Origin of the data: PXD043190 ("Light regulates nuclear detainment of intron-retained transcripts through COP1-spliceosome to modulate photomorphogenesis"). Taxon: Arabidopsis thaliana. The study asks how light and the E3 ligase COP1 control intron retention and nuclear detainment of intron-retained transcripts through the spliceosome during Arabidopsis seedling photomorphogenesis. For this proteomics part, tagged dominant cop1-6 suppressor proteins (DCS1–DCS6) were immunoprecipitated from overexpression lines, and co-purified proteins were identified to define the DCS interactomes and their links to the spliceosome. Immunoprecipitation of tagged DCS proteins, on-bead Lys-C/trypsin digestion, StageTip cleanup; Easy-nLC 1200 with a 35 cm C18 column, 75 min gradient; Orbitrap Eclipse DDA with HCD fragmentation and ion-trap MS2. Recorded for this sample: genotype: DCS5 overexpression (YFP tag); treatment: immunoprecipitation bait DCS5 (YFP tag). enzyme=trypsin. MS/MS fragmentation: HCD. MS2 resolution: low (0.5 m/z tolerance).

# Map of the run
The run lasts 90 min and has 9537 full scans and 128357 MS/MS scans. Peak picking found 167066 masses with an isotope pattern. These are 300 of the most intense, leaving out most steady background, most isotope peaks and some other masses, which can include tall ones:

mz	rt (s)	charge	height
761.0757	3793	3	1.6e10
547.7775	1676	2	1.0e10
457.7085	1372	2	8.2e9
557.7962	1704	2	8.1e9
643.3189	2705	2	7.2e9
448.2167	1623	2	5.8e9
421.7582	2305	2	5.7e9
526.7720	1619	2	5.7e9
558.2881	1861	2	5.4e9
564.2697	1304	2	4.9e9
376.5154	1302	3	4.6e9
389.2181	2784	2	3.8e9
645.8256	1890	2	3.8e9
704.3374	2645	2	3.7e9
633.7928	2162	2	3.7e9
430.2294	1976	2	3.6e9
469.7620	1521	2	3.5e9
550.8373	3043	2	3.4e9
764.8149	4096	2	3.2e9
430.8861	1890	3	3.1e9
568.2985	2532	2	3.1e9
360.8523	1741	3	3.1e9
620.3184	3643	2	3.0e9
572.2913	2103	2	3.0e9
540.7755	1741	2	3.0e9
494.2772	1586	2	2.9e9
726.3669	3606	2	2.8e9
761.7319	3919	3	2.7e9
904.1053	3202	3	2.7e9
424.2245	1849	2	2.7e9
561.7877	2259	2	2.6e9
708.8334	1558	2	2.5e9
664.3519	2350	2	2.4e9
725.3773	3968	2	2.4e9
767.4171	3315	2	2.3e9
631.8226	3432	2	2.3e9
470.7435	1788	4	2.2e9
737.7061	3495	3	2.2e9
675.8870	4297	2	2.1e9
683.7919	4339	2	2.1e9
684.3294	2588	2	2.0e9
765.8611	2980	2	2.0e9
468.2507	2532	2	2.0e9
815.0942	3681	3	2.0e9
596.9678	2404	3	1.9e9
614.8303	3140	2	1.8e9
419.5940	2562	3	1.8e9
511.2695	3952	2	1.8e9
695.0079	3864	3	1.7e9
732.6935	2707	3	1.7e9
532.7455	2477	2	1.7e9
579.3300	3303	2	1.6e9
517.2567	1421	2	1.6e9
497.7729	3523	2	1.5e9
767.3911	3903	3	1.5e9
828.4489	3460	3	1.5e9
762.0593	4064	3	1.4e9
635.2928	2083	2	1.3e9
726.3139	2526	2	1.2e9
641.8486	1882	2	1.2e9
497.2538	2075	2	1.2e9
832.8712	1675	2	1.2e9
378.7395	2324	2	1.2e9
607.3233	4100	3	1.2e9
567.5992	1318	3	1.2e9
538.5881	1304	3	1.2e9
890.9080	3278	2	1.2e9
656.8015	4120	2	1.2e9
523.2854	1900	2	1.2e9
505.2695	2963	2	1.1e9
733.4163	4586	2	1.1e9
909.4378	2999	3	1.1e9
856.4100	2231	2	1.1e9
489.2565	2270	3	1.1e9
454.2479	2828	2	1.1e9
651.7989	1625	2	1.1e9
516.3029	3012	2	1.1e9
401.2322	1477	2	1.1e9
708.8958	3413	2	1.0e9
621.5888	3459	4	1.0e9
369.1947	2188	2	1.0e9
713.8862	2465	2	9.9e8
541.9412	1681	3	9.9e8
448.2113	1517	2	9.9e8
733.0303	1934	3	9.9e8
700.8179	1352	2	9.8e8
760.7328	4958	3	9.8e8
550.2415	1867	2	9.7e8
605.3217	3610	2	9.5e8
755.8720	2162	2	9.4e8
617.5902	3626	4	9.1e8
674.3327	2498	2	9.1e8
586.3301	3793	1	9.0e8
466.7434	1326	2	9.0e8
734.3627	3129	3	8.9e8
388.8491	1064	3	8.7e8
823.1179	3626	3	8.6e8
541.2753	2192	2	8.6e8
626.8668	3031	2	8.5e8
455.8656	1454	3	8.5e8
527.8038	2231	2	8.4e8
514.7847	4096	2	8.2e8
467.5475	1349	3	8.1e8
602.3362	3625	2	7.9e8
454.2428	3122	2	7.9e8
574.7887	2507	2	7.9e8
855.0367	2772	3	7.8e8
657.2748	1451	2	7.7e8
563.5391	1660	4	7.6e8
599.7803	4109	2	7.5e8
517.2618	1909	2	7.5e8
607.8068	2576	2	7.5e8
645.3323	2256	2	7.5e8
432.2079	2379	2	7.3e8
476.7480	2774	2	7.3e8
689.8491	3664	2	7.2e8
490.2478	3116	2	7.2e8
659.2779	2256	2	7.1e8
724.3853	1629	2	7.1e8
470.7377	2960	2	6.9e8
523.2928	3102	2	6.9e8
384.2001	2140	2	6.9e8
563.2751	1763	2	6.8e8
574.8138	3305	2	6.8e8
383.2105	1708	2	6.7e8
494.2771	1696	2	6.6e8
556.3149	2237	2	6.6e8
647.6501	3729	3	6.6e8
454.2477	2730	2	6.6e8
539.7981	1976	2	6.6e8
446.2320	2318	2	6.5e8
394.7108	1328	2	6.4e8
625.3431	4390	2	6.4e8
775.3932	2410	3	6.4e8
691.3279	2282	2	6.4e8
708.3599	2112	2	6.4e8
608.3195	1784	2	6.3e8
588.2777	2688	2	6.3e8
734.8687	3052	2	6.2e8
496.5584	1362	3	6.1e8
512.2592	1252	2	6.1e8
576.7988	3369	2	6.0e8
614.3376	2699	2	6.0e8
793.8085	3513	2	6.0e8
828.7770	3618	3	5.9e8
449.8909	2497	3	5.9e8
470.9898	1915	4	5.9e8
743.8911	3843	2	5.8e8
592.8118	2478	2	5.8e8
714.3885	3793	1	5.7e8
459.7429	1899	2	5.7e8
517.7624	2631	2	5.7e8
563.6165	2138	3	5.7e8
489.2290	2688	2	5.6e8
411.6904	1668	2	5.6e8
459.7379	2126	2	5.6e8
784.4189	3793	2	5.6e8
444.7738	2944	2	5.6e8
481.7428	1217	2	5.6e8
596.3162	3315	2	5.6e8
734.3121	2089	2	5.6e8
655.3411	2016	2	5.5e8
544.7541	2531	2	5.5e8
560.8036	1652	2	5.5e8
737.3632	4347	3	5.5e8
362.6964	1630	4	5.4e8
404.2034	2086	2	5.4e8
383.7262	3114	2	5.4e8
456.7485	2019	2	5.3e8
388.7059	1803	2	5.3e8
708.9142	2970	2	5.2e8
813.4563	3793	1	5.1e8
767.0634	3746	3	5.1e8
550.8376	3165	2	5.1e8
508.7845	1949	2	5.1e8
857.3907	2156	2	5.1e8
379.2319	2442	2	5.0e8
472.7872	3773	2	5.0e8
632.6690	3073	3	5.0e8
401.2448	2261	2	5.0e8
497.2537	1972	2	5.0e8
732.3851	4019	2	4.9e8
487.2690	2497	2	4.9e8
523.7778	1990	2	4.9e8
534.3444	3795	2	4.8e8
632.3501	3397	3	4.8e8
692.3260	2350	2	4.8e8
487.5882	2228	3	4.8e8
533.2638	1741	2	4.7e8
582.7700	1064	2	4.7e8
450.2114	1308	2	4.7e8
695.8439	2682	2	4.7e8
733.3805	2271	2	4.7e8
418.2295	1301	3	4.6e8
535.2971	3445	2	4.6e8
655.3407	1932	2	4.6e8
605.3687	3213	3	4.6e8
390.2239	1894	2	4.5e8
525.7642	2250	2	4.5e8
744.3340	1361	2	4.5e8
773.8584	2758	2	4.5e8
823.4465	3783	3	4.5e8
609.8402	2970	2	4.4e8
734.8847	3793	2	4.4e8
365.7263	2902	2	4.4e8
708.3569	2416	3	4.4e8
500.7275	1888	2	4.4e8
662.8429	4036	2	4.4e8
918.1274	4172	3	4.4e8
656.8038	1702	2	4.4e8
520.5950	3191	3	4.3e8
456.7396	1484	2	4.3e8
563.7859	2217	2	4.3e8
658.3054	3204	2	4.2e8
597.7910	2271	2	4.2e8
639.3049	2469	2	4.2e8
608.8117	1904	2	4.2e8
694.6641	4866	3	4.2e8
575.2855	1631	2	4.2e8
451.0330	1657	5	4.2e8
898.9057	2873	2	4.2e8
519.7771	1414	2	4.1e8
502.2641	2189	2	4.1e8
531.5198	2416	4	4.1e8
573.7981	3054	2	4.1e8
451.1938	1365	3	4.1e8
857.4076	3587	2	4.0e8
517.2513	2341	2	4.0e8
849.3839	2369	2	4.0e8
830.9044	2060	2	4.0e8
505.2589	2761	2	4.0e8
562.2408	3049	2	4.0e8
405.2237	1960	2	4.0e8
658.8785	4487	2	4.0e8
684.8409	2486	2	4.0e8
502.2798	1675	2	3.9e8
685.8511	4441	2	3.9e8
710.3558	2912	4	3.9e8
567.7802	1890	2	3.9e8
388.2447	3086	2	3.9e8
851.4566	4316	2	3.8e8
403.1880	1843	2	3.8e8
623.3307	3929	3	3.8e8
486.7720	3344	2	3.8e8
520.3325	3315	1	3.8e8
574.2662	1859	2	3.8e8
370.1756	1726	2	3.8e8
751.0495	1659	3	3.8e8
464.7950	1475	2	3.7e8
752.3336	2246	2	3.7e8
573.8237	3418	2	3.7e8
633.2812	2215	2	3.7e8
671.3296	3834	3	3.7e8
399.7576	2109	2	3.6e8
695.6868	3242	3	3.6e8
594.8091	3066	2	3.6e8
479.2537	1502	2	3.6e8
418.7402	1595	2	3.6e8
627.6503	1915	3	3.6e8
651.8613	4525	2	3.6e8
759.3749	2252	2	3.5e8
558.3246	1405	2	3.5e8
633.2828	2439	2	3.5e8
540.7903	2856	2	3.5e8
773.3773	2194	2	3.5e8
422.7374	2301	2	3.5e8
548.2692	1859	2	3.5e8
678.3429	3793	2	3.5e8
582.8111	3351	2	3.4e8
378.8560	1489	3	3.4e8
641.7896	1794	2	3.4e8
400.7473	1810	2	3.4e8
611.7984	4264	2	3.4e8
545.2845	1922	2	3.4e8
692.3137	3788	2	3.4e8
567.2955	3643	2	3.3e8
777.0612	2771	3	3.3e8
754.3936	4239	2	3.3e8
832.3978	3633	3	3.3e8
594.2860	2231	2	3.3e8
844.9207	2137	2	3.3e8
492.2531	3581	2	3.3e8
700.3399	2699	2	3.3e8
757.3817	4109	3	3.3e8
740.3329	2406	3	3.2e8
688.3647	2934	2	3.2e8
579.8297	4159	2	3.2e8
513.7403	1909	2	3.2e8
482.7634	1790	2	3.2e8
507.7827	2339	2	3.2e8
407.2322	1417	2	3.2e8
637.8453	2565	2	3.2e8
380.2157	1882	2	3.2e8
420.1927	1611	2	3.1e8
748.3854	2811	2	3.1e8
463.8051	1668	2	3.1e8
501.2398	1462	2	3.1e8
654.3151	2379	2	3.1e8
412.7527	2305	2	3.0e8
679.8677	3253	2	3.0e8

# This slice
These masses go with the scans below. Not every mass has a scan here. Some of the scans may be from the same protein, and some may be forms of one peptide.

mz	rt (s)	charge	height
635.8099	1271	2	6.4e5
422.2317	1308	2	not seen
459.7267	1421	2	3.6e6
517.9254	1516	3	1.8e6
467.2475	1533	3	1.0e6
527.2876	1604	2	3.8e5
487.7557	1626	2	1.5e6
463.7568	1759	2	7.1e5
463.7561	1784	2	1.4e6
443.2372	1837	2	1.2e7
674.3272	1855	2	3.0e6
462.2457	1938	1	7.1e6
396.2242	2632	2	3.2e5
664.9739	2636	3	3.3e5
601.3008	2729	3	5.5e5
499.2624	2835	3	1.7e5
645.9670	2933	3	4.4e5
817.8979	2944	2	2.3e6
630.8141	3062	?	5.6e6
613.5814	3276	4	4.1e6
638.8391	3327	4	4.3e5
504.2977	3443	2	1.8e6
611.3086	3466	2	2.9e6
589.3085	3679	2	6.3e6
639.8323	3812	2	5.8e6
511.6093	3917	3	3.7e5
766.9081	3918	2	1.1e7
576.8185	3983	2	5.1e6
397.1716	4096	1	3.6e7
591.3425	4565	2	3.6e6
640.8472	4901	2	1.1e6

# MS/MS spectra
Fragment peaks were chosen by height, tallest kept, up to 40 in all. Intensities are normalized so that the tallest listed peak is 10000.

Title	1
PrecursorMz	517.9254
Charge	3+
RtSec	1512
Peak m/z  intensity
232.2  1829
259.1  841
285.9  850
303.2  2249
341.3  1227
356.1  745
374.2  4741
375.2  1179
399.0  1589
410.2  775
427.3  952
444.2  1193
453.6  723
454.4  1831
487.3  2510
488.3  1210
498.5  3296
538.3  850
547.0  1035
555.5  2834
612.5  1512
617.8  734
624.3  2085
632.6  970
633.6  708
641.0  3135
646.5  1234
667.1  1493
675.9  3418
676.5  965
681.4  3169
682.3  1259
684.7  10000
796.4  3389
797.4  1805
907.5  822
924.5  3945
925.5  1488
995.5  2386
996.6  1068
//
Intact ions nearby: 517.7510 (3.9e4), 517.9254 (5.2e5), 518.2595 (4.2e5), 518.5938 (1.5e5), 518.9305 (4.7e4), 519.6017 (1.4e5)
Top candidate: ALSGNNAQDGHLAAGR (99%)
Source protein: Kinase family with ARM repeat domain-containing protein (CTEXP, F4II29)
Assigned peaks:
232.2,y(2)
303.2,y(3)
341.3,y(7)²⁺
356.1,y(4)-H2O
374.2,y(4)
375.2,y(4) isotope
399.0,y(8)²⁺
427.3,b(9)-H2O²⁺
453.6,y(9)-H2O²⁺
487.3,y(5)
498.5,y(10)²⁺
555.5,y(11)²⁺
612.5,y(12)²⁺
624.3,y(6)
641.0,y(13)²⁺
681.4,y(7)
682.3,y(7) isotope
684.7,y(14)²⁺
796.4,y(8)
797.4,y(8) isotope
907.5,y(9)-NH3
924.5,y(9)
925.5,y(9) isotope
995.5,y(10)
996.6,y(10) isotope

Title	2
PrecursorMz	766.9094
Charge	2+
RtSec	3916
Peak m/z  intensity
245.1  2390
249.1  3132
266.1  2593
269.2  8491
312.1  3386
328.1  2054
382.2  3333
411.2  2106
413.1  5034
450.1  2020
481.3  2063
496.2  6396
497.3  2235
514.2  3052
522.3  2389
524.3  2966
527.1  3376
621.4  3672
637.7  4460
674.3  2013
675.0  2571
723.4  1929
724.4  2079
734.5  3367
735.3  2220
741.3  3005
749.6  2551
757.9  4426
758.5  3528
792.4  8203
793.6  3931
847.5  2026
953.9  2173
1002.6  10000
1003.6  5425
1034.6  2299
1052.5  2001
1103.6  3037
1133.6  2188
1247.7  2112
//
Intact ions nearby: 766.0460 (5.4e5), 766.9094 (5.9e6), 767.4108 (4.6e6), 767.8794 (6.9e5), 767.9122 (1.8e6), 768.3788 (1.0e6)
Top candidate: QGPM[+15.9949]TPLPDVVIIH (99%)
Source protein: Small ribosomal subunit protein uS3x (RPS3C, Q9FJA6)
Assigned peaks:
266.1,b(3)-NH3
269.2,y(2)
382.2,y(3)
413.1,b(4)-NH3
481.3,y(4)
514.2,b(5)-NH3
674.3,y(12)²⁺
723.4,b(7)-H2O
724.4,b(7)-NH3
741.3,b(7)
757.9,precursor-H2O²⁺
792.4,y(7)
793.6,y(7) isotope
1002.6,y(9)
1003.6,y(9) isotope
1034.6,b(10)-H2O
1052.5,b(10)
1103.6,y(10)
1133.6,b(11)-H2O
1247.7,b(12)-NH3

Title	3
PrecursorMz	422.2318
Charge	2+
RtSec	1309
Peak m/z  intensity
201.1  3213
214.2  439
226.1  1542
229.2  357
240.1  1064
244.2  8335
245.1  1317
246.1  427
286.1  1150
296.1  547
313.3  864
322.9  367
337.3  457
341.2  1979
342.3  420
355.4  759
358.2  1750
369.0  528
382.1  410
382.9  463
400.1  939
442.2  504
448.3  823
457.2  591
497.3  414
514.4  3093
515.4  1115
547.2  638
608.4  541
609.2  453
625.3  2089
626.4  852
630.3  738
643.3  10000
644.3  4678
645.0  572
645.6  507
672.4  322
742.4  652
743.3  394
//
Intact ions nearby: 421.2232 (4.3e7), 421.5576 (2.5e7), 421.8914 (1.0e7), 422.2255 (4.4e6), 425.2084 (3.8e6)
Top candidate: TVEGVNPK (99%)
Source protein: Ribosomal protein L7Ae/L30e/S12e/Gadd45 family protein (At4g12600, F4JRD3)
Assigned peaks:
201.1,b(2)
226.1,y(2)-H2O
229.2,y(4)²⁺
244.2,y(2)
341.2,y(3)-NH3
358.2,y(3)
457.2,y(4)
497.3,y(5)-NH3
514.4,y(5)
515.4,y(5) isotope
625.3,y(6)-H2O
626.4,y(6)-H2O isotope
643.3,y(6)
644.3,y(6) isotope
742.4,y(7)
743.3,y(7) isotope

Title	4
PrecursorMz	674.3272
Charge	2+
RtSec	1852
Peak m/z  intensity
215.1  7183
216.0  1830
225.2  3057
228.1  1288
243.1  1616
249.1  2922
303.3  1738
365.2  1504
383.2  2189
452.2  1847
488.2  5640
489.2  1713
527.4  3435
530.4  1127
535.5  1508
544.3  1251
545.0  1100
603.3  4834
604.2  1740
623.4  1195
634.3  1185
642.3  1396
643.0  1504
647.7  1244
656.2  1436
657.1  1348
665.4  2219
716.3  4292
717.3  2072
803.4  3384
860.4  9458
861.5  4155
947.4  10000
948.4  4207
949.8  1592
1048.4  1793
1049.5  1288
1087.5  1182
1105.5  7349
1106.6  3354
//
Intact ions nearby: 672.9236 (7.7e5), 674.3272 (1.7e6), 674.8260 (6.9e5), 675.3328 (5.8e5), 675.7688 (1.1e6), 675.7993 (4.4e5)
Top candidate: ELGTSGSLDGQQR (99%)
Source protein: Eukaryotic translation initiation factor 2 subunit beta (EIF2B, Q41969)
Assigned peaks:
215.1,a(2)
225.2,b(2)-H2O
243.1,b(2)
303.3,y(2)
383.2,b(4)-H2O
488.2,y(4) or b(5)
544.3,y(11)-H2O²⁺
603.3,y(5)
604.2,y(5) isotope
665.4,precursor-H2O²⁺
716.3,y(6)
717.3,y(6) isotope
803.4,y(7)
860.4,y(8)
861.5,y(8) isotope
947.4,y(9)
948.4,y(9) isotope
1048.4,y(10)
1049.5,y(10) isotope
1087.5,y(11)-H2O
1105.5,y(11)
1106.6,y(11) isotope

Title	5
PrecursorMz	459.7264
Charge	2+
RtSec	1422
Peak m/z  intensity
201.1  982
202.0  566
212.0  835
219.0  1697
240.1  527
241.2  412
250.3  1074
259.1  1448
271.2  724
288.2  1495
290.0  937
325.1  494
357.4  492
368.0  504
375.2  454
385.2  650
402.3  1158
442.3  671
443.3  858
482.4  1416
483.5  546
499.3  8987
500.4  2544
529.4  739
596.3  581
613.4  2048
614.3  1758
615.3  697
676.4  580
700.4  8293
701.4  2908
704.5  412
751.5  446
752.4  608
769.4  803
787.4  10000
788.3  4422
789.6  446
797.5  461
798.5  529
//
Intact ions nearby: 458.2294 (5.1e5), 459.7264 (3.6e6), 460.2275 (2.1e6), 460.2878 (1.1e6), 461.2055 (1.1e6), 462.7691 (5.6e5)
Top candidate: MSSNPNLR (99%)
Source protein: Protein ACTIVITY OF BC1 COMPLEX KINASE 1, chloroplastic (ABC1K1, Q8RWG1)
Assigned peaks:
201.1,b(2)-H2O
219.0,b(2)
250.3,y(4)²⁺
271.2,y(2)-NH3
288.2,y(2)
402.3,y(3)
482.4,y(4)-NH3
483.5,y(4)-NH3 isotope
499.3,y(4)
500.4,y(4) isotope
596.3,y(5)-NH3
613.4,y(5)
700.4,y(6)
701.4,y(6) isotope
769.4,y(7)-H2O
787.4,y(7)
788.3,y(7) isotope

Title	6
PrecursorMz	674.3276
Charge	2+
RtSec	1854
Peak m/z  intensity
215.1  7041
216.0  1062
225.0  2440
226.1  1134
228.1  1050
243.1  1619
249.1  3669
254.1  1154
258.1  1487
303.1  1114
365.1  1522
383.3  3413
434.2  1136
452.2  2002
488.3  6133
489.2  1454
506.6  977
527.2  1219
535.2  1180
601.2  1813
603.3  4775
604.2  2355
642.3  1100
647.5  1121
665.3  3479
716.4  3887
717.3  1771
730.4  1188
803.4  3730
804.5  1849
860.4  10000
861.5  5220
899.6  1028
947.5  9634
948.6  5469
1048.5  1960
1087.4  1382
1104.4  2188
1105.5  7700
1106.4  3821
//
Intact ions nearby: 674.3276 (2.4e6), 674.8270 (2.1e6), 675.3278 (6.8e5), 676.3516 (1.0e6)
The same precursor as scan 4 and at about the same time. Recurring here: scan 4's y(2), y(5), y(6), y(7), y(8), y(9), y(10) and y(11).
Top candidate: ELGTSGSLDGQQR (99%)
Source protein: Eukaryotic translation initiation factor 2 subunit beta (EIF2B, Q41969)
Assigned peaks:
215.1,a(2)
225.0,b(2)-H2O
243.1,b(2)
303.1,y(2)
488.3,y(4)
489.2,y(4) isotope
527.2,b(6)-H2O
603.3,y(5)
604.2,y(5) isotope
665.3,precursor-H2O²⁺
716.4,y(6)
717.3,y(6) isotope
803.4,y(7)
804.5,y(7) isotope
860.4,y(8)
861.5,y(8) isotope
947.5,y(9)
948.6,y(9) isotope
1048.5,y(10)
1087.4,y(11)-H2O
1105.5,y(11)
1106.4,y(11) isotope

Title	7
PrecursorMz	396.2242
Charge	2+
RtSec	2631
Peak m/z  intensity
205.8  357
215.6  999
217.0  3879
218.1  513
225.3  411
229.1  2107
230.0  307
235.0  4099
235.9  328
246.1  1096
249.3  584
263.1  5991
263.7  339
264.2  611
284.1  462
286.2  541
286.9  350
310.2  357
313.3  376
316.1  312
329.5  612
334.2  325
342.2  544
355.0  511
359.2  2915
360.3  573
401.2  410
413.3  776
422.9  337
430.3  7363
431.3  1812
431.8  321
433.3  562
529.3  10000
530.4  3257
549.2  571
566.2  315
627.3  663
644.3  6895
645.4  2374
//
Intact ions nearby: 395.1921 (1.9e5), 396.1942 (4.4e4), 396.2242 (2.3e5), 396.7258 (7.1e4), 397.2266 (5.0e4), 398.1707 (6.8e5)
Top candidate: FDVAIAR (99%)
Source protein: Similarity to glucose inhibited division protein B (Q9FGA0)
Assigned peaks:
215.6,y(4)²⁺
229.1,y(2)-NH3
235.0,a(2)
246.1,y(2)
263.1,b(2)
334.2,a(3)
342.2,y(3)-NH3
359.2,y(3)
360.3,y(3) isotope
430.3,y(4)
431.3,y(4) isotope
433.3,b(4)
529.3,y(5)
530.4,y(5) isotope
644.3,y(6)
645.4,y(6) isotope

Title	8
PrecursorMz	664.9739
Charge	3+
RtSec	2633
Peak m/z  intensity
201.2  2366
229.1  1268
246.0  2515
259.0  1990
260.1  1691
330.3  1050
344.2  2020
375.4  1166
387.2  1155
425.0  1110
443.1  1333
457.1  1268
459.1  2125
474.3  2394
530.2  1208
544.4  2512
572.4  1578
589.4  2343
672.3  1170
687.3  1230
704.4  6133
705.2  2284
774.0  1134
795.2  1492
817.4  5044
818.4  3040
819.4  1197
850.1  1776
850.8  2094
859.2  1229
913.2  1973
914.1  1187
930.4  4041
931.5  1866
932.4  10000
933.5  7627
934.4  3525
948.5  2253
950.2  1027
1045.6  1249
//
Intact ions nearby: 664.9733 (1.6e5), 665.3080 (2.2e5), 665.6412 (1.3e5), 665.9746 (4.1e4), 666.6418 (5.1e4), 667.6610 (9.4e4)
Top candidate: EM[+15.9949]QGKENDIDLDDVEVK (99%)
Source protein: V-type proton ATPase subunit a3 (VHA-a3, Q8W4S4)
Assigned peaks:
229.1,y(2)-NH3
259.0,b(2)-H2O
387.2,b(3)-H2O
474.3,y(4)
589.4,y(5)
704.4,y(6)
705.2,y(6) isotope
795.2,y(14)²⁺
817.4,y(7)
818.4,y(7) isotope
850.1,y(15)-H2O²⁺
859.2,y(15)²⁺
930.4,b(8)-H2O
931.5,b(8)-H2O isotope
932.4,y(8) or y(16)²⁺
948.5,b(8)
1045.6,y(9)

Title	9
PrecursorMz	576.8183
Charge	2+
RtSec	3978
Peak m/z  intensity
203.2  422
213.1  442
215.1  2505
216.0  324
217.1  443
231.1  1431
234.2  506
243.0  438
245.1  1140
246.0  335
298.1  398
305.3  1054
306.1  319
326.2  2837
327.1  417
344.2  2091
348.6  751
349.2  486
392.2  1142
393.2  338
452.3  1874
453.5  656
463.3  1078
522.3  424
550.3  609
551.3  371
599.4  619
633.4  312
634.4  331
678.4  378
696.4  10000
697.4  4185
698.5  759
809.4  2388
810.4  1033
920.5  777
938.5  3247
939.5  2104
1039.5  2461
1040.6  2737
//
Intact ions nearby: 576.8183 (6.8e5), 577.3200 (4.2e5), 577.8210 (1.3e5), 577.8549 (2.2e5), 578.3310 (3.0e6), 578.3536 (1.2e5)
Top candidate: ITELPFFASK (99%)
Source protein: Malate dehydrogenase 1, mitochondrial (At1g53240, Q9ZP06) (or a close relative)
Assigned peaks:
215.1,b(2)
217.1,y(2)-NH3
234.2,y(2)
305.3,y(3)
326.2,b(3)-H2O
344.2,b(3)
452.3,y(4)
599.4,y(5)
678.4,y(6)-H2O
696.4,y(6)
697.4,y(6) isotope
809.4,y(7)
810.4,y(7) isotope
920.5,y(8)-H2O
938.5,y(8)
939.5,y(8) isotope
1039.5,y(9)

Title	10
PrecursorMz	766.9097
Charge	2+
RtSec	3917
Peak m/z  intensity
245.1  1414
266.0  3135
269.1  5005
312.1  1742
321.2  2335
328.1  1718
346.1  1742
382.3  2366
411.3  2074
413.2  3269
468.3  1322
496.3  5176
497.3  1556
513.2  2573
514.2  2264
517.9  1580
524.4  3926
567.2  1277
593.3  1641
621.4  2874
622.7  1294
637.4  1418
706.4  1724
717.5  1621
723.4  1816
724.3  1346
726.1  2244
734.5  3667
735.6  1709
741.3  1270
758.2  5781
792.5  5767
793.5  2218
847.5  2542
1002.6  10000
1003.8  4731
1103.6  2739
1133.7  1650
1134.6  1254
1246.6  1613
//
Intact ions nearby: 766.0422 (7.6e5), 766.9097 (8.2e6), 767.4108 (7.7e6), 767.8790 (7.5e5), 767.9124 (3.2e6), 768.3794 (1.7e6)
The same precursor as scan 2 and at about the same time. Shared peaks include that scan's b(7), y(2), y(3), y(7), y(9) and y(10).
Top candidate: QGPM[+15.9949]TPLPDVVIIH (90%)
Source protein: Small ribosomal subunit protein uS3x (RPS3C, Q9FJA6)
Assigned peaks:
266.0,b(3)-NH3
269.1,y(2)
382.3,y(3)
413.2,b(4)-NH3
513.2,b(5)-H2O
723.4,b(7)-H2O
741.3,b(7)
758.2,precursor-H2O²⁺
792.5,y(7)
793.5,y(7) isotope
1002.6,y(9)
1003.8,y(9) isotope
1103.6,y(10)
1246.6,b(12)-H2O

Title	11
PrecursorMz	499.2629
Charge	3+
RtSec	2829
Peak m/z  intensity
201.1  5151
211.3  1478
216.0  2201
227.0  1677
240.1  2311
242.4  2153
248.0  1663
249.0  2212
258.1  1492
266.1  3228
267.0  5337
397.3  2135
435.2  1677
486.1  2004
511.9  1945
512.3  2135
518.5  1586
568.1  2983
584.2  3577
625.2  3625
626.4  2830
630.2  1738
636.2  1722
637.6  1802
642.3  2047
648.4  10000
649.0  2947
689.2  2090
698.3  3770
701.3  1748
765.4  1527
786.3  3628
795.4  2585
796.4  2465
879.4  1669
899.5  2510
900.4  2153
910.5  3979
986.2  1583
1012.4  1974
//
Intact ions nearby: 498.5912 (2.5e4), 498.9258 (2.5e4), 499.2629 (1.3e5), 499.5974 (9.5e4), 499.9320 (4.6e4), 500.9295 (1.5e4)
Top candidate: SLGAEKDGLDIIQH (99%)
Source protein: ER membrane protein complex subunit 3 (At4g12590, Q9SU27)
Assigned peaks:
201.1,b(2)
240.1,b(3)-H2O
258.1,b(3)
266.1,y(2)-H2O
397.3,y(3)
584.2,y(10)²⁺
625.2,y(5)
648.4,y(12)²⁺
701.3,b(7)
795.4,y(7)
910.5,y(8)

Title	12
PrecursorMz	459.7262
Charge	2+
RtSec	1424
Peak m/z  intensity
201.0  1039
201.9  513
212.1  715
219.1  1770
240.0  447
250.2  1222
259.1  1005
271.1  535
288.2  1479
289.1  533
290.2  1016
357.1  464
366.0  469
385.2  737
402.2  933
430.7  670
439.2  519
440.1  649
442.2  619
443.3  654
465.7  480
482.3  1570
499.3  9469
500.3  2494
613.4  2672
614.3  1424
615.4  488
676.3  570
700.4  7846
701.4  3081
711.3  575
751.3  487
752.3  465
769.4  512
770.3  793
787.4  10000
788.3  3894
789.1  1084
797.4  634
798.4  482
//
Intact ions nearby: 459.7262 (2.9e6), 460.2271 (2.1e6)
The same precursor as scan 5 and at about the same time. Recurring here: scan 5's b(2), y(3), y(4), y(4)²⁺, y(5), y(6) and y(7).
Top candidate: MSSNPNLR (99%)
Source protein: Protein ACTIVITY OF BC1 COMPLEX KINASE 1, chloroplastic (ABC1K1, Q8RWG1)
Assigned peaks:
201.0,b(2)-H2O
219.1,b(2)
250.2,y(4)²⁺
288.2,b(3)-H2O or y(2)
402.2,y(3)
482.3,y(4)-NH3
499.3,y(4)
500.3,y(4) isotope
613.4,y(5)
614.3,y(5) isotope
700.4,y(6)
701.4,y(6) isotope
769.4,y(7)-H2O
770.3,y(7)-NH3
787.4,y(7)
788.3,y(7) isotope

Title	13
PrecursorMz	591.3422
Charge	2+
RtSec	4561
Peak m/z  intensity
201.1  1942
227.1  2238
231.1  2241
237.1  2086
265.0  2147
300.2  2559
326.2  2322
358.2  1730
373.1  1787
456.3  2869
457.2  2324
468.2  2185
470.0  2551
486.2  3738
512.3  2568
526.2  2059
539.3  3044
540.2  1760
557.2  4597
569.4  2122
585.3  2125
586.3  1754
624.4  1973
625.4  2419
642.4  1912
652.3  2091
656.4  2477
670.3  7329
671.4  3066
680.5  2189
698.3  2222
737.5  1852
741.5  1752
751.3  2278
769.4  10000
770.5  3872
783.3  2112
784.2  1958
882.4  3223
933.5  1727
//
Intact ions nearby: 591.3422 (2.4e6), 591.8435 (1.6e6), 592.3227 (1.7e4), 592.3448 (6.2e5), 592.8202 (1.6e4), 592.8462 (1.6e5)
Top candidate: ALEGADLVIIPA (75%) or something unlisted (25%)
Source protein: Malate dehydrogenase 1, mitochondrial (At1g53240, Q9ZP06) (or a close relative), if the peptide is right
Assigned peaks:
300.2,y(3)
512.3,y(5)
539.3,b(6)-H2O
557.2,b(6)
625.4,y(6)
642.4,a(7)
652.3,b(7)-H2O
670.3,b(7)
671.4,b(7) isotope
741.5,a(8)
751.3,b(8)-H2O
769.4,b(8)
770.5,b(8) isotope
882.4,b(9)

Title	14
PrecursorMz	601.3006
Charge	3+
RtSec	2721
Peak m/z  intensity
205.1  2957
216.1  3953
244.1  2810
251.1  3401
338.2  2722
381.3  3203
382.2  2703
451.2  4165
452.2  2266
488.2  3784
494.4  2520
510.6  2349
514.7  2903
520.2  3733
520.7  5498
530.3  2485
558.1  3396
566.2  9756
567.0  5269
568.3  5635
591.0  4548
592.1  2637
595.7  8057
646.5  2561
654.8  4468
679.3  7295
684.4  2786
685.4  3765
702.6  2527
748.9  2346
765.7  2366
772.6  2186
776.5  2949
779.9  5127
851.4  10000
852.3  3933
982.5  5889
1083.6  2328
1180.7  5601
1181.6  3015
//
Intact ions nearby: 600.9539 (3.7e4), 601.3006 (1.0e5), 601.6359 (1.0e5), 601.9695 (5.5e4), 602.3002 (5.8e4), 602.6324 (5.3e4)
Top candidate: NEHLKPTMGDIDLYR (99%)
Source protein: DExH-box ATP-dependent RNA helicase DExH12 (BRR2A, Q9SYP1)
Assigned peaks:
216.1,a(2)
244.1,b(2)
338.2,y(2)
381.3,b(3)
451.2,y(3)
494.4,b(4)
520.7,y(13)³⁺
566.2,y(4)
591.0,y(10)²⁺
595.7,precursor-H2O³⁺
654.8,y(11)²⁺
679.3,y(5)
776.5,y(6)-H2O
779.9,y(13)²⁺
851.4,y(7)
852.3,y(7) isotope
982.5,y(8)
1083.6,y(9)
1180.7,y(10)
1181.6,y(10) isotope

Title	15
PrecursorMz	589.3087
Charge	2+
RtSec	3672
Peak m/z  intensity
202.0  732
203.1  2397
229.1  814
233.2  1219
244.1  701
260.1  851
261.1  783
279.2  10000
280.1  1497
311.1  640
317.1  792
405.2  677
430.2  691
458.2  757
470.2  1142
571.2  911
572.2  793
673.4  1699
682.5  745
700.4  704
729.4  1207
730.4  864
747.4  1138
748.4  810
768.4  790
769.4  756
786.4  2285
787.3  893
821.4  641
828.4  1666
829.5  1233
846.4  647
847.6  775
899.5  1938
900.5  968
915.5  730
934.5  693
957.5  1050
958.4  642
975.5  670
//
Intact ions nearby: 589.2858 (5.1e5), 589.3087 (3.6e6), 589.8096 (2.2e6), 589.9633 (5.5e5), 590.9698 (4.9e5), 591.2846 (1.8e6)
Top candidate: NSDLKDILPY (99%)
Source protein: DExH-box ATP-dependent RNA helicase DExH12 (BRR2A, Q9SYP1)
Assigned peaks:
202.0,b(2)
279.2,y(2)
317.1,b(3)
430.2,b(4)
673.4,b(6)
748.4,y(6)
768.4,b(7)-H2O
786.4,b(7)
787.3,b(7) isotope
899.5,b(8)
900.5,b(8) isotope

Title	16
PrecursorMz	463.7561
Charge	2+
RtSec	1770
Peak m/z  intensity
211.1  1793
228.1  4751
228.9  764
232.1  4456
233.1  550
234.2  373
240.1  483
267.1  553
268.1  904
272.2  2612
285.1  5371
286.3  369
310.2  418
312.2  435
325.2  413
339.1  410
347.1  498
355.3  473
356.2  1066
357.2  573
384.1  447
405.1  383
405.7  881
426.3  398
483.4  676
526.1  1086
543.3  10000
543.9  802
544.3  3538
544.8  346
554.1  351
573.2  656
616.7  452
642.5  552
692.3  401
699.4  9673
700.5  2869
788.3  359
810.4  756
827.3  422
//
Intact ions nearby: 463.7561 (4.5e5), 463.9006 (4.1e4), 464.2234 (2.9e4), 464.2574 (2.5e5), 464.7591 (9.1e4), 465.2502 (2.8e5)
Top candidate: VQGVPVDGR (99%)
Source protein: 4-diphosphocytidyl-2-C-methyl-D-erythritol kinase, chloroplastic (ISPE, O81014)
Assigned peaks:
211.1,b(2)-NH3
228.1,b(2)
232.1,y(2)
267.1,b(3)-H2O
268.1,b(3)-NH3
272.2,y(5)²⁺
285.1,b(3)
347.1,y(3)
356.2,a(4)
384.1,b(4)
405.7,y(8)-H2O²⁺ or y(8)-NH3²⁺
543.3,y(5)
642.5,y(6)
699.4,y(7)
700.5,y(7) isotope
810.4,y(8)-NH3
827.3,y(8)

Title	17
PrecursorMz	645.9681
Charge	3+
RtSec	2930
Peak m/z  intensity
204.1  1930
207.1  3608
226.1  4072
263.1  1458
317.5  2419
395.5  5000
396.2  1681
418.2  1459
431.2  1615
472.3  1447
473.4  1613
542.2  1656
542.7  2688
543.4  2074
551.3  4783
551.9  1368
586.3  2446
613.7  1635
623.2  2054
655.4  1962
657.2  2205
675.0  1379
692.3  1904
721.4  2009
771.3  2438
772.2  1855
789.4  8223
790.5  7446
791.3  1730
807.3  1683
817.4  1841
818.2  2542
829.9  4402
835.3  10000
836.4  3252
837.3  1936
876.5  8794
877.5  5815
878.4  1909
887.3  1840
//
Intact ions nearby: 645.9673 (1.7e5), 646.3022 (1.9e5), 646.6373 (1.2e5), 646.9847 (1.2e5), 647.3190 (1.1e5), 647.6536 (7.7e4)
Top candidate: AYSHM[+15.9949]DNPQSPDFLLGK (90%)
Source protein: DExH-box ATP-dependent RNA helicase DExH12 (BRR2A, Q9SYP1)
Assigned peaks:
204.1,y(2)
207.1,a(2)
395.5,y(7)²⁺
418.2,b(7)²⁺
431.2,a(4)
551.3,y(10)²⁺
623.2,b(11)²⁺
692.3,y(6)
789.4,y(7)
807.3,a(7)
817.4,b(7)-H2O
835.3,b(7)
836.4,b(7) isotope
876.5,y(8)
877.5,y(8) isotope

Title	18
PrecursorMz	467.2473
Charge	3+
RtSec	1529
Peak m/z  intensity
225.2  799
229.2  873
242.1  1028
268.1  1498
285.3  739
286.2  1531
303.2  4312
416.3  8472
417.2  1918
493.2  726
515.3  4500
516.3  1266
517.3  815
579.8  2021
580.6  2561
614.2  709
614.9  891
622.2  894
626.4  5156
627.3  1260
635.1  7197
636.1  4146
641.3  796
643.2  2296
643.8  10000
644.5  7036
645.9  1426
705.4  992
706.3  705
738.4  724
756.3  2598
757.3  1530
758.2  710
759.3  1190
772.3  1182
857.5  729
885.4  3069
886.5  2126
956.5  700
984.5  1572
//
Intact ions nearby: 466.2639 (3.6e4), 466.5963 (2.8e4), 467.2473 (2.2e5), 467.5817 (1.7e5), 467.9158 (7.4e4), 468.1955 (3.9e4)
Top candidate: IQRQDDEVIQR (99%)
Source protein: Zinc-finger homeodomain protein 1 (ZHD1, Q9FKP8)
Assigned peaks:
225.2,b(2)-NH3
242.1,b(2)
285.3,y(2)-H2O
286.2,y(2)-NH3
303.2,y(2)
416.3,y(3)
417.2,y(3) isotope
515.3,y(4)
516.3,y(4) isotope
579.8,y(9)²⁺
641.3,b(5)
643.8,y(10)²⁺
738.4,b(6)-H2O
756.3,b(6)
757.3,b(6) isotope
759.3,y(6)
885.4,b(7)
886.5,b(7) isotope
956.5,a(8)
984.5,b(8)

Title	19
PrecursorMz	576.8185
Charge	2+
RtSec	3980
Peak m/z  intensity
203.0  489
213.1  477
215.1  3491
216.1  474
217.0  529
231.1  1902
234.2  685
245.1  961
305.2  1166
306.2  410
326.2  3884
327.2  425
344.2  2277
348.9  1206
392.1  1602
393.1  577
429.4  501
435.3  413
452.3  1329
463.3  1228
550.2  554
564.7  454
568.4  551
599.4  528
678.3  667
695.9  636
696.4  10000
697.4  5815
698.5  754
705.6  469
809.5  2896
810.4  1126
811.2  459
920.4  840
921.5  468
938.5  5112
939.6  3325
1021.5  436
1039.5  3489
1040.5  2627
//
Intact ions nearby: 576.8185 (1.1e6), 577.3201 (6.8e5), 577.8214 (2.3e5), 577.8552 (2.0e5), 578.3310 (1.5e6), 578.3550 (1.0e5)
Same precursor as scan 9 and at about the same time. Recurring here: that scan's y(2), y(3), y(4), y(5), y(6), y(7), y(8) and y(9).
Top candidate: ITELPFFASK (99%)
Source protein: Malate dehydrogenase 1, mitochondrial (At1g53240, Q9ZP06) (or a close relative)
Assigned peaks:
215.1,b(2)
217.0,y(2)-NH3
234.2,y(2)
305.2,y(3)
326.2,b(3)-H2O
344.2,b(3)
348.9,y(6)²⁺
429.4,a(4)
435.3,y(4)-NH3
452.3,y(4)
599.4,y(5)
678.3,y(6)-H2O
696.4,y(6)
697.4,y(6) isotope
809.5,y(7)
810.4,y(7) isotope
920.4,y(8)-H2O
938.5,y(8)
939.6,y(8) isotope
1021.5,y(9)-H2O
1039.5,y(9)
1040.5,y(9) isotope

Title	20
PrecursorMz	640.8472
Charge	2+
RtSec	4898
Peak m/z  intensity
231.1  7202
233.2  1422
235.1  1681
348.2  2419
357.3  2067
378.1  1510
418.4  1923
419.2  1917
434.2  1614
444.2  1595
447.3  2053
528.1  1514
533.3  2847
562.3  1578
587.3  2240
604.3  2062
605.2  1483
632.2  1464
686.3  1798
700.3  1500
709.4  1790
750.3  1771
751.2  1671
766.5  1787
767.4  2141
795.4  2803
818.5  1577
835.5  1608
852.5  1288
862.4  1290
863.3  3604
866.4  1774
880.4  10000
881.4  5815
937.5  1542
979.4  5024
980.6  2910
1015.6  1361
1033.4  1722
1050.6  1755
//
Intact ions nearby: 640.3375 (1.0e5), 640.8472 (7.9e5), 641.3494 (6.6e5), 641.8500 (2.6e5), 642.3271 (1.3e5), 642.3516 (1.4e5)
Top candidate: IAYVDFGNVAVL (99%)
Source protein: Protein ACTIVITY OF BC1 COMPLEX KINASE 1, chloroplastic (ABC1K1, Q8RWG1)
Assigned peaks:
231.1,y(2)
348.2,b(3)
447.3,b(4)
562.3,b(5)
709.4,b(6)
766.5,b(7)
862.4,b(8)-H2O
863.3,b(8)-NH3
880.4,b(8)
881.4,b(8) isotope
979.4,b(9)
980.6,b(9) isotope
1050.6,b(10)

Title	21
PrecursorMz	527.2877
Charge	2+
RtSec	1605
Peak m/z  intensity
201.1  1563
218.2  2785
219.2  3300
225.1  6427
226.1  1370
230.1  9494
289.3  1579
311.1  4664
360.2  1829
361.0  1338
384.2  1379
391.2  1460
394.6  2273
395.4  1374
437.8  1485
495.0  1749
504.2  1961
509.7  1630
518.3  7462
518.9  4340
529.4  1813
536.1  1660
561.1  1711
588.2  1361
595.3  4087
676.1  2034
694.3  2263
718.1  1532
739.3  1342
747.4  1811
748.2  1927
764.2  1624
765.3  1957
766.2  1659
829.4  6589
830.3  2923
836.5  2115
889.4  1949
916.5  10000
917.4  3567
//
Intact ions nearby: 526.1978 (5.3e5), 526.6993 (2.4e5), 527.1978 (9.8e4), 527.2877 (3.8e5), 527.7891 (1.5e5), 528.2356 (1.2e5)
Top candidate: HSGLAEVAAAK (99%)
Source protein: Protein TIC 100 (TIC100, Q8LPR8)
Assigned peaks:
201.1,y(2)-NH3
218.2,y(2)
225.1,b(2)
230.1,y(5)²⁺
360.2,y(4)
518.3,precursor-H2O²⁺
588.2,y(6)
595.3,b(6)
694.3,b(7)
747.4,b(8)-H2O
765.3,b(8)
829.4,y(9)
830.3,y(9) isotope
836.5,b(9)
889.4,b(10)-H2O
916.5,y(10)
917.4,y(10) isotope

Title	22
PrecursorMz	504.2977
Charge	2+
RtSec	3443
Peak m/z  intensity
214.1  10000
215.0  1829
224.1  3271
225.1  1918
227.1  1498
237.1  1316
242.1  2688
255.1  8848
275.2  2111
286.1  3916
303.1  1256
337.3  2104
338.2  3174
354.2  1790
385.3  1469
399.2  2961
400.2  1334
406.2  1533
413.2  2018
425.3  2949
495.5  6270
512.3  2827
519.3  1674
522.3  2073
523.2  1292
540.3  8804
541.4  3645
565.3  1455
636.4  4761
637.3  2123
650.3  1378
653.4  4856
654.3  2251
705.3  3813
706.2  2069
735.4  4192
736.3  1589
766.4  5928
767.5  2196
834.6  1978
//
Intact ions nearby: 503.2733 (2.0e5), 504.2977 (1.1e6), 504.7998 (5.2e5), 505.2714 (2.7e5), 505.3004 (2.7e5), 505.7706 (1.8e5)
Top candidate: QILIDAVVH (99%)
Source protein: Protein ACTIVITY OF BC1 COMPLEX KINASE 1, chloroplastic (ABC1K1, Q8RWG1)
Assigned peaks:
214.1,a(2)
224.1,b(2)-H2O
237.1,y(2)-H2O
242.1,b(2)
255.1,y(2)
337.3,b(3)-H2O
338.2,b(3)-NH3
354.2,y(3)
425.3,y(4)
495.5,precursor-H2O²⁺
522.3,y(5)-H2O
540.3,y(5)
541.4,y(5) isotope
565.3,b(5)-H2O
653.4,y(6)
735.4,b(7)-H2O
736.3,b(7)-H2O isotope
766.4,y(7)
767.5,y(7) isotope
834.6,b(8)-H2O

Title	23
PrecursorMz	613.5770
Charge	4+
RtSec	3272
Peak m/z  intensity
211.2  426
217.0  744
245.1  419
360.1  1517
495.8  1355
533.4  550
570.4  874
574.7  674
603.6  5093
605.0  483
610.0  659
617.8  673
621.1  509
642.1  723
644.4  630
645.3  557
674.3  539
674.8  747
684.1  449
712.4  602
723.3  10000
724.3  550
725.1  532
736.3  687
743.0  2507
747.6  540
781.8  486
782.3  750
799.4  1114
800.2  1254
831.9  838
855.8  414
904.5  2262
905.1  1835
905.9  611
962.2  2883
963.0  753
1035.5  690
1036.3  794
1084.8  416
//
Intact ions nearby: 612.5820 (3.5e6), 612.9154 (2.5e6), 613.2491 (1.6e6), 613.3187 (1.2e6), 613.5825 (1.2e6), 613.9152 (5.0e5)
Top candidate: VGKPFDPLLHEAISREESEAVK (99%)
Source protein: GrpE protein homolog (C24_LOCUS3506, A0A5S9WM58)
Assigned peaks:
495.8,y(13)³⁺
533.4,y(5)
603.6,y(16)³⁺
610.0,y(11)²⁺
674.3,y(12)²⁺
723.3,y(19)³⁺ or b(7)-H2O
743.0,y(13)²⁺
799.4,y(14)²⁺
904.5,y(16)²⁺
962.2,y(17)²⁺
1035.5,y(18)²⁺

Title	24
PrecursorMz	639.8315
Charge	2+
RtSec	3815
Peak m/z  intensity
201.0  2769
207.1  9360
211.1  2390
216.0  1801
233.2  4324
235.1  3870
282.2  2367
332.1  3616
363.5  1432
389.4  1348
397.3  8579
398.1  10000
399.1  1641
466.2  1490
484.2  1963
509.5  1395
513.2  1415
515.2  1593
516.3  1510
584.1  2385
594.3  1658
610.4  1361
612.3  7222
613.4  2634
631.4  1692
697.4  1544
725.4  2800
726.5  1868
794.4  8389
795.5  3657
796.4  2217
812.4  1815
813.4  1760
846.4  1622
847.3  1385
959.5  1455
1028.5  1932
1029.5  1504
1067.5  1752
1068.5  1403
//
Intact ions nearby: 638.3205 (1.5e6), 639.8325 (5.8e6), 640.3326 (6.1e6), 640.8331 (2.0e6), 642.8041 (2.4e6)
Top candidate: AYPLADSQLSIT (99%)
Source protein: Ribosomal protein L7Ae/L30e/S12e/Gadd45 family protein (At4g12600, F4JRD3)
Assigned peaks:
207.1,a(2)
233.2,y(2)
235.1,b(2)
332.1,b(3)
846.4,b(8)
959.5,b(9)
1028.5,b(10)-H2O

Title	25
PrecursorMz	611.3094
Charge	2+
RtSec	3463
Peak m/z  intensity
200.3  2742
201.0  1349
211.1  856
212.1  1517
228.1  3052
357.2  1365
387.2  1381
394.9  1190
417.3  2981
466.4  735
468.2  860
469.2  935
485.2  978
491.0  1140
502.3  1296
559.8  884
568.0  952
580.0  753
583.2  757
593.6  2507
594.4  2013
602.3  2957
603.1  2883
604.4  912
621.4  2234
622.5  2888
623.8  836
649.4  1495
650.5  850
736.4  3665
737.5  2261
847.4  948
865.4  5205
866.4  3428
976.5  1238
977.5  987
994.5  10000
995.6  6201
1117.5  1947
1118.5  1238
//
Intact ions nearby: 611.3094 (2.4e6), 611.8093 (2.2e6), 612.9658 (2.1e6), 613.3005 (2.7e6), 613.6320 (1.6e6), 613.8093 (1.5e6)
Top candidate: unidentified

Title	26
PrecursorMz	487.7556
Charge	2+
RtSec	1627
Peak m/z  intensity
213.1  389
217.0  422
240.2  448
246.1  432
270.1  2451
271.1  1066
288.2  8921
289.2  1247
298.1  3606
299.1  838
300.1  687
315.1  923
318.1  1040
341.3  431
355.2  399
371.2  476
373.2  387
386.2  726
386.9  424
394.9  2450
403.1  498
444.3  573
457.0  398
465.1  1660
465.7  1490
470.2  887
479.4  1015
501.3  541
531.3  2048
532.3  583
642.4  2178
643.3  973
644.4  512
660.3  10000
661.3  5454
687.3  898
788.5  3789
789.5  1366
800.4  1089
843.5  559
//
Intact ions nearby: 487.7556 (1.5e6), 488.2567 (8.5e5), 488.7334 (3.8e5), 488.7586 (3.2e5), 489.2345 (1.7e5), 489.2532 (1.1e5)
Top candidate: WKEQDLR (99%)
Source protein: Protein TIC 100 (TIC100, Q8LPR8)
Assigned peaks:
270.1,y(2)-H2O
288.2,y(2)
298.1,b(2)-NH3
315.1,b(2)
394.9,y(6)²⁺
403.1,y(3)
444.3,b(3)
531.3,y(4)
532.3,y(4) isotope
642.4,y(5)-H2O
660.3,y(5)
661.3,y(5) isotope
687.3,b(5)
788.5,y(6)
789.5,y(6) isotope
800.4,b(6)

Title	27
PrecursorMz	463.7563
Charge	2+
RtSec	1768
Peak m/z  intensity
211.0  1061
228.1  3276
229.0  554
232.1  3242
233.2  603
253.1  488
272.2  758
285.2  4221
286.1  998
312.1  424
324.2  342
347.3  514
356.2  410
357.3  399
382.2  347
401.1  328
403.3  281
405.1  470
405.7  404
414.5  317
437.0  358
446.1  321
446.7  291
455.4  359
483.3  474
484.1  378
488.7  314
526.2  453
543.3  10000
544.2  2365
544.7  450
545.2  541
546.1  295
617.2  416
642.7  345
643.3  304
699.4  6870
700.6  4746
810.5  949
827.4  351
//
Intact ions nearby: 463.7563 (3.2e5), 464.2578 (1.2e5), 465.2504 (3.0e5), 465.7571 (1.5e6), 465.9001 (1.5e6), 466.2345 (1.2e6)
The same precursor as scan 16 and at about the same time. Recurring here: scan 16's b(2), b(3), y(2), y(3), y(5), y(5)²⁺, y(7) and y(8).
Top candidate: VQGVPVDGR (99%)
Source protein: 4-diphosphocytidyl-2-C-methyl-D-erythritol kinase, chloroplastic (ISPE, O81014)
Assigned peaks:
211.0,b(2)-NH3
228.1,b(2)
232.1,y(2)
272.2,y(5)²⁺
285.2,b(3)
347.3,y(3)
526.2,y(5)-NH3
543.3,y(5)
544.2,y(5) isotope
699.4,y(7)
810.5,y(8)-NH3
827.4,y(8)

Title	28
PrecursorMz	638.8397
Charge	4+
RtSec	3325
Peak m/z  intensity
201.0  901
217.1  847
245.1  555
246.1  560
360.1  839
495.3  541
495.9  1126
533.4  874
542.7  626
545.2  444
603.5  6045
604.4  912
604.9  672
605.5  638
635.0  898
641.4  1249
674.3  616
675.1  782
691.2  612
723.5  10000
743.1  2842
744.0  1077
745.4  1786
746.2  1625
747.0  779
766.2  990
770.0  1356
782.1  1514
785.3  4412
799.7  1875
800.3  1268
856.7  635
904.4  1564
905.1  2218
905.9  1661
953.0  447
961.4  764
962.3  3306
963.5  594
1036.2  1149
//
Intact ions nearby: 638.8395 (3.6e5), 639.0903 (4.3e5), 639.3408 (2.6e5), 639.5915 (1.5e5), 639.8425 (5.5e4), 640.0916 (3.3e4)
Against scan 23, this peptide measures about 101.05 Da heavier. Shared peaks include scan 23's y(5), y(13)²⁺, y(13)³⁺, y(14)²⁺, y(16)²⁺ and y(17)²⁺.
Top candidate: TVGKPFDPLLHEAISREESEAVK (90%)
Source protein: GrpE protein homolog (C24_LOCUS3506, A0A5S9WM58)
Assigned peaks:
201.0,b(2)
246.1,y(2)
495.9,y(13)³⁺
533.4,y(5)
603.5,b(11)²⁺ or y(16)³⁺
723.5,y(19)³⁺
743.1,y(13)²⁺
745.4,b(7)
770.0,b(21)³⁺
799.7,y(14)²⁺
904.4,y(16)²⁺
953.0,y(17)-H2O²⁺
962.3,y(17)²⁺

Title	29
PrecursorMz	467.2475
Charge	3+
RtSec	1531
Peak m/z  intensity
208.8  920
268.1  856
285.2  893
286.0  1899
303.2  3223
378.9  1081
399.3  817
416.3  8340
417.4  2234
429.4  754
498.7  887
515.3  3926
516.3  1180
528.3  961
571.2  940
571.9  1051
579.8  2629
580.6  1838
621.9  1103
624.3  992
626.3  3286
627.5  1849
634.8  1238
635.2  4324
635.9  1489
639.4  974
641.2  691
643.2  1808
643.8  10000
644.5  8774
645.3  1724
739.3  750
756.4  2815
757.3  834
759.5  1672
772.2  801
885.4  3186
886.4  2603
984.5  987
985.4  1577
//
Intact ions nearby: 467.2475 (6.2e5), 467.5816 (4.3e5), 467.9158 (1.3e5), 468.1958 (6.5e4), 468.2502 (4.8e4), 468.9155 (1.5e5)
The same precursor as scan 18 and at about the same time. Recurring here: that scan's b(7), b(8), y(2), y(3), y(4), y(6), y(9)²⁺ and y(10)²⁺.
Top candidate: IQRQDDEVIQR (99%)
Source protein: Zinc-finger homeodomain protein 1 (ZHD1, Q9FKP8)
Assigned peaks:
208.8,y(3)²⁺
285.2,y(2)-H2O
303.2,y(2)
378.9,b(6)²⁺
399.3,y(3)-NH3
416.3,y(3)
417.4,y(3) isotope
515.3,y(4)
516.3,y(4) isotope
579.8,y(9)²⁺
624.3,b(5)-NH3
643.8,y(10)²⁺
644.5,y(5)
645.3,y(5) isotope
739.3,b(6)-NH3
756.4,b(6)
757.3,b(6) isotope
759.5,y(6)
885.4,b(7)
984.5,b(8)

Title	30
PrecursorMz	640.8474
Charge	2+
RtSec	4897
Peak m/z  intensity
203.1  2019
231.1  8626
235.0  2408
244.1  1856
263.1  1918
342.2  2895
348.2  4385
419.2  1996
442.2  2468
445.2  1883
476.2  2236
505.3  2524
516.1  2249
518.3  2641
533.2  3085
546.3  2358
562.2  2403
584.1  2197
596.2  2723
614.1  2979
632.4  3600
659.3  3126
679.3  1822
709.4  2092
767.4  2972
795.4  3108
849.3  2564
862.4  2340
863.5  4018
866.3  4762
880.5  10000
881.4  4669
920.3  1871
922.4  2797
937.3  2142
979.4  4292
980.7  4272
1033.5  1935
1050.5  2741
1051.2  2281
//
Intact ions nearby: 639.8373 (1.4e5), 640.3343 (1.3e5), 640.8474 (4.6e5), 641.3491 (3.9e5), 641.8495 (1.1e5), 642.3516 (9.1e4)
The same precursor as scan 20 and at about the same time. The peaks in common include that scan's b(3), b(5), b(6), b(8), b(9), b(10) and y(2).
Top candidate: IAYVDFGNVAVL (99%)
Source protein: Protein ACTIVITY OF BC1 COMPLEX KINASE 1, chloroplastic (ABC1K1, Q8RWG1)
Assigned peaks:
231.1,y(2)
348.2,b(3)
419.2,a(4)
562.2,b(5)
709.4,b(6)
862.4,b(8)-H2O
880.5,b(8)
881.4,b(8) isotope
979.4,b(9)
1033.5,b(10)-NH3
1050.5,b(10)

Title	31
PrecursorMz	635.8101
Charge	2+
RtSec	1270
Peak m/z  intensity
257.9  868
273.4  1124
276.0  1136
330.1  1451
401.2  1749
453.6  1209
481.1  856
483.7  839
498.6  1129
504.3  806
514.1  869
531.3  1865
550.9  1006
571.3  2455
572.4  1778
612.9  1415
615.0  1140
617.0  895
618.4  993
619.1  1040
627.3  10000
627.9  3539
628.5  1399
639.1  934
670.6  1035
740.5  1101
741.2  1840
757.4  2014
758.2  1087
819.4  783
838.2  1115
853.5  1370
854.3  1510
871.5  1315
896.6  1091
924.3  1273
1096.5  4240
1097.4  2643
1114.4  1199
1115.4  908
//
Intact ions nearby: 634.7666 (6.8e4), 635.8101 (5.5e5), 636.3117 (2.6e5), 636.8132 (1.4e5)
Top candidate: RENNPELAGDR (99%)
Source protein: Eukaryotic translation initiation factor 2 subunit beta (EIF2B, Q41969)
Assigned peaks:
401.2,y(4)-NH3
514.1,b(4)
531.3,y(5)
627.3,precursor-H2O²⁺
740.5,b(6) or y(7)-NH3
757.4,y(7)
758.2,y(7) isotope
853.5,b(7)
871.5,y(8)
924.3,b(8)
1096.5,b(10)
1097.4,b(10) isotope
1114.4,y(10)
1115.4,y(10) isotope

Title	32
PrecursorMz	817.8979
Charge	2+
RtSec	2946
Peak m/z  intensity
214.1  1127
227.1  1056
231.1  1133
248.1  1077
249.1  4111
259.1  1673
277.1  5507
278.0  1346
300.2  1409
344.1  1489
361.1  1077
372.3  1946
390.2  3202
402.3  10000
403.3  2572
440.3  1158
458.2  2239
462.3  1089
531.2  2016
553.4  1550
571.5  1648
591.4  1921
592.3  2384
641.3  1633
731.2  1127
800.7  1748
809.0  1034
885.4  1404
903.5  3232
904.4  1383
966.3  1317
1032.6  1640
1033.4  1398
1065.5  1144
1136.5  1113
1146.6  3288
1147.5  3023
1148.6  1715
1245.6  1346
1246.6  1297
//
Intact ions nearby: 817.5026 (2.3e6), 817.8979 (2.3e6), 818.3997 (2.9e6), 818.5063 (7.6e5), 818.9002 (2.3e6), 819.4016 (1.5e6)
Top candidate: EFLVNEGDTVEPGTK (99%)
Source protein: Dihydrolipoyllysine-residue succinyltransferase component of 2-oxoglutarate dehydrogenase complex 2, mitochondrial (At4g26910, Q8H107)
Assigned peaks:
248.1,y(2)
249.1,a(2)
259.1,b(2)-H2O
277.1,b(2)
372.3,b(3)-H2O
390.2,b(3)
402.3,y(4)
403.3,y(4) isotope
531.2,y(5)
809.0,precursor-H2O²⁺
885.4,y(9)-H2O
903.5,y(9)
904.4,b(8)
1032.6,y(10)
1146.6,y(11)
1147.5,y(11) isotope
1245.6,y(12)
1246.6,y(12) isotope

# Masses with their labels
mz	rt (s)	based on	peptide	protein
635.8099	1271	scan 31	RENNPELAGDR	EIF2B
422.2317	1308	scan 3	TVEGVNPK	Ribosomal protein L7Ae/L30e/S12e/Gadd45 family protein (F4JRD3)
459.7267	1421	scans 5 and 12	MSSNPNLR	ABC1K1
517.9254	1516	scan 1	ALSGNNAQDGHLAAGR	CTEXP
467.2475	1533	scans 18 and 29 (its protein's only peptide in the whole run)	IQRQDDEVIQR	ZHD1 (rests on one peptide)
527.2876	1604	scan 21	HSGLAEVAAAK	TIC100
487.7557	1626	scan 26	WKEQDLR	TIC100
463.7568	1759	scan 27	VQGVPVDGR	ISPE
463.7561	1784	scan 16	VQGVPVDGR	ISPE
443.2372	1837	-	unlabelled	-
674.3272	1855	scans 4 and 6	ELGTSGSLDGQQR	EIF2B
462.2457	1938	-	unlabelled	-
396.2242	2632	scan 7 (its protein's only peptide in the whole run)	FDVAIAR	Similarity to glucose inhibited division protein B (Q9FGA0) (rests on one peptide)
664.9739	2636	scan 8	EM[+15.9949]QGKENDIDLDDVEVK	VHA-a3
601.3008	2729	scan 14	NEHLKPTMGDIDLYR	BRR2A
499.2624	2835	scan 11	SLGAEKDGLDIIQH	ER membrane protein complex subunit 3 (Q9SU27)
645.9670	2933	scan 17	AYSHM[+15.9949]DNPQSPDFLLGK	BRR2A
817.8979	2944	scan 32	EFLVNEGDTVEPGTK	At4g26910
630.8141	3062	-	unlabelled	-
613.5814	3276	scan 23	VGKPFDPLLHEAISREESEAVK	GrpE protein homolog (A0A5S9WM58)
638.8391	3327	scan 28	TVGKPFDPLLHEAISREESEAVK	GrpE protein homolog (A0A5S9WM58)
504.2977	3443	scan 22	QILIDAVVH	ABC1K1
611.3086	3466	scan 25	unlabelled	-
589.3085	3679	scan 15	NSDLKDILPY	BRR2A
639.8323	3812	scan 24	AYPLADSQLSIT	Ribosomal protein L7Ae/L30e/S12e/Gadd45 family protein (F4JRD3)
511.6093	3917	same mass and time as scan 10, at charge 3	QGPM[+15.9949]TPLPDVVIIH	RPS3C
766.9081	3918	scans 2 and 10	QGPM[+15.9949]TPLPDVVIIH	RPS3C
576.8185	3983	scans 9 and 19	ITELPFFASK	At1g53240 (or a close relative)
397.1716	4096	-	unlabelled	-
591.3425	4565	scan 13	ALEGADLVIIPA (uncertain)	At1g53240 (or a close relative), if the peptide is right
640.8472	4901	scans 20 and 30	IAYVDFGNVAVL	ABC1K1

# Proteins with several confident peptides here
- Scans 3 and 24: 2 peptides of Ribosomal protein L7Ae/L30e/S12e/Gadd45 family protein (At4g12600, F4JRD3). These scans cover residues 2-21 of its 183 residues.
- Scans 4, 6 and 31: 2 peptides of Eukaryotic translation initiation factor 2 subunit beta (EIF2B, Q41969). These scans cover residues 130-140 and 184-196 of its 268 residues.
- Scans 5, 12, 20, 22 and 30: 3 peptides of Protein ACTIVITY OF BC1 COMPLEX KINASE 1, chloroplastic (ABC1K1, Q8RWG1). These scans cover residues 414-425, 431-439 and 586-593 of its 682 residues.
- Scans 14, 15 and 17: 3 peptides of DExH-box ATP-dependent RNA helicase DExH12 (BRR2A, Q9SYP1). These scans cover residues 795-804, 1026-1040 and 1604-1620 of its 2171 residues.
- Scans 21 and 26: 2 peptides of Protein TIC 100 (TIC100, Q8LPR8). These scans cover residues 122-128 and 383-393 of its 871 residues.
- Scans 23 and 28: 2 peptides of GrpE protein homolog (C24_LOCUS3506, A0A5S9WM58). These scans cover residues 211-233 of its 279 residues.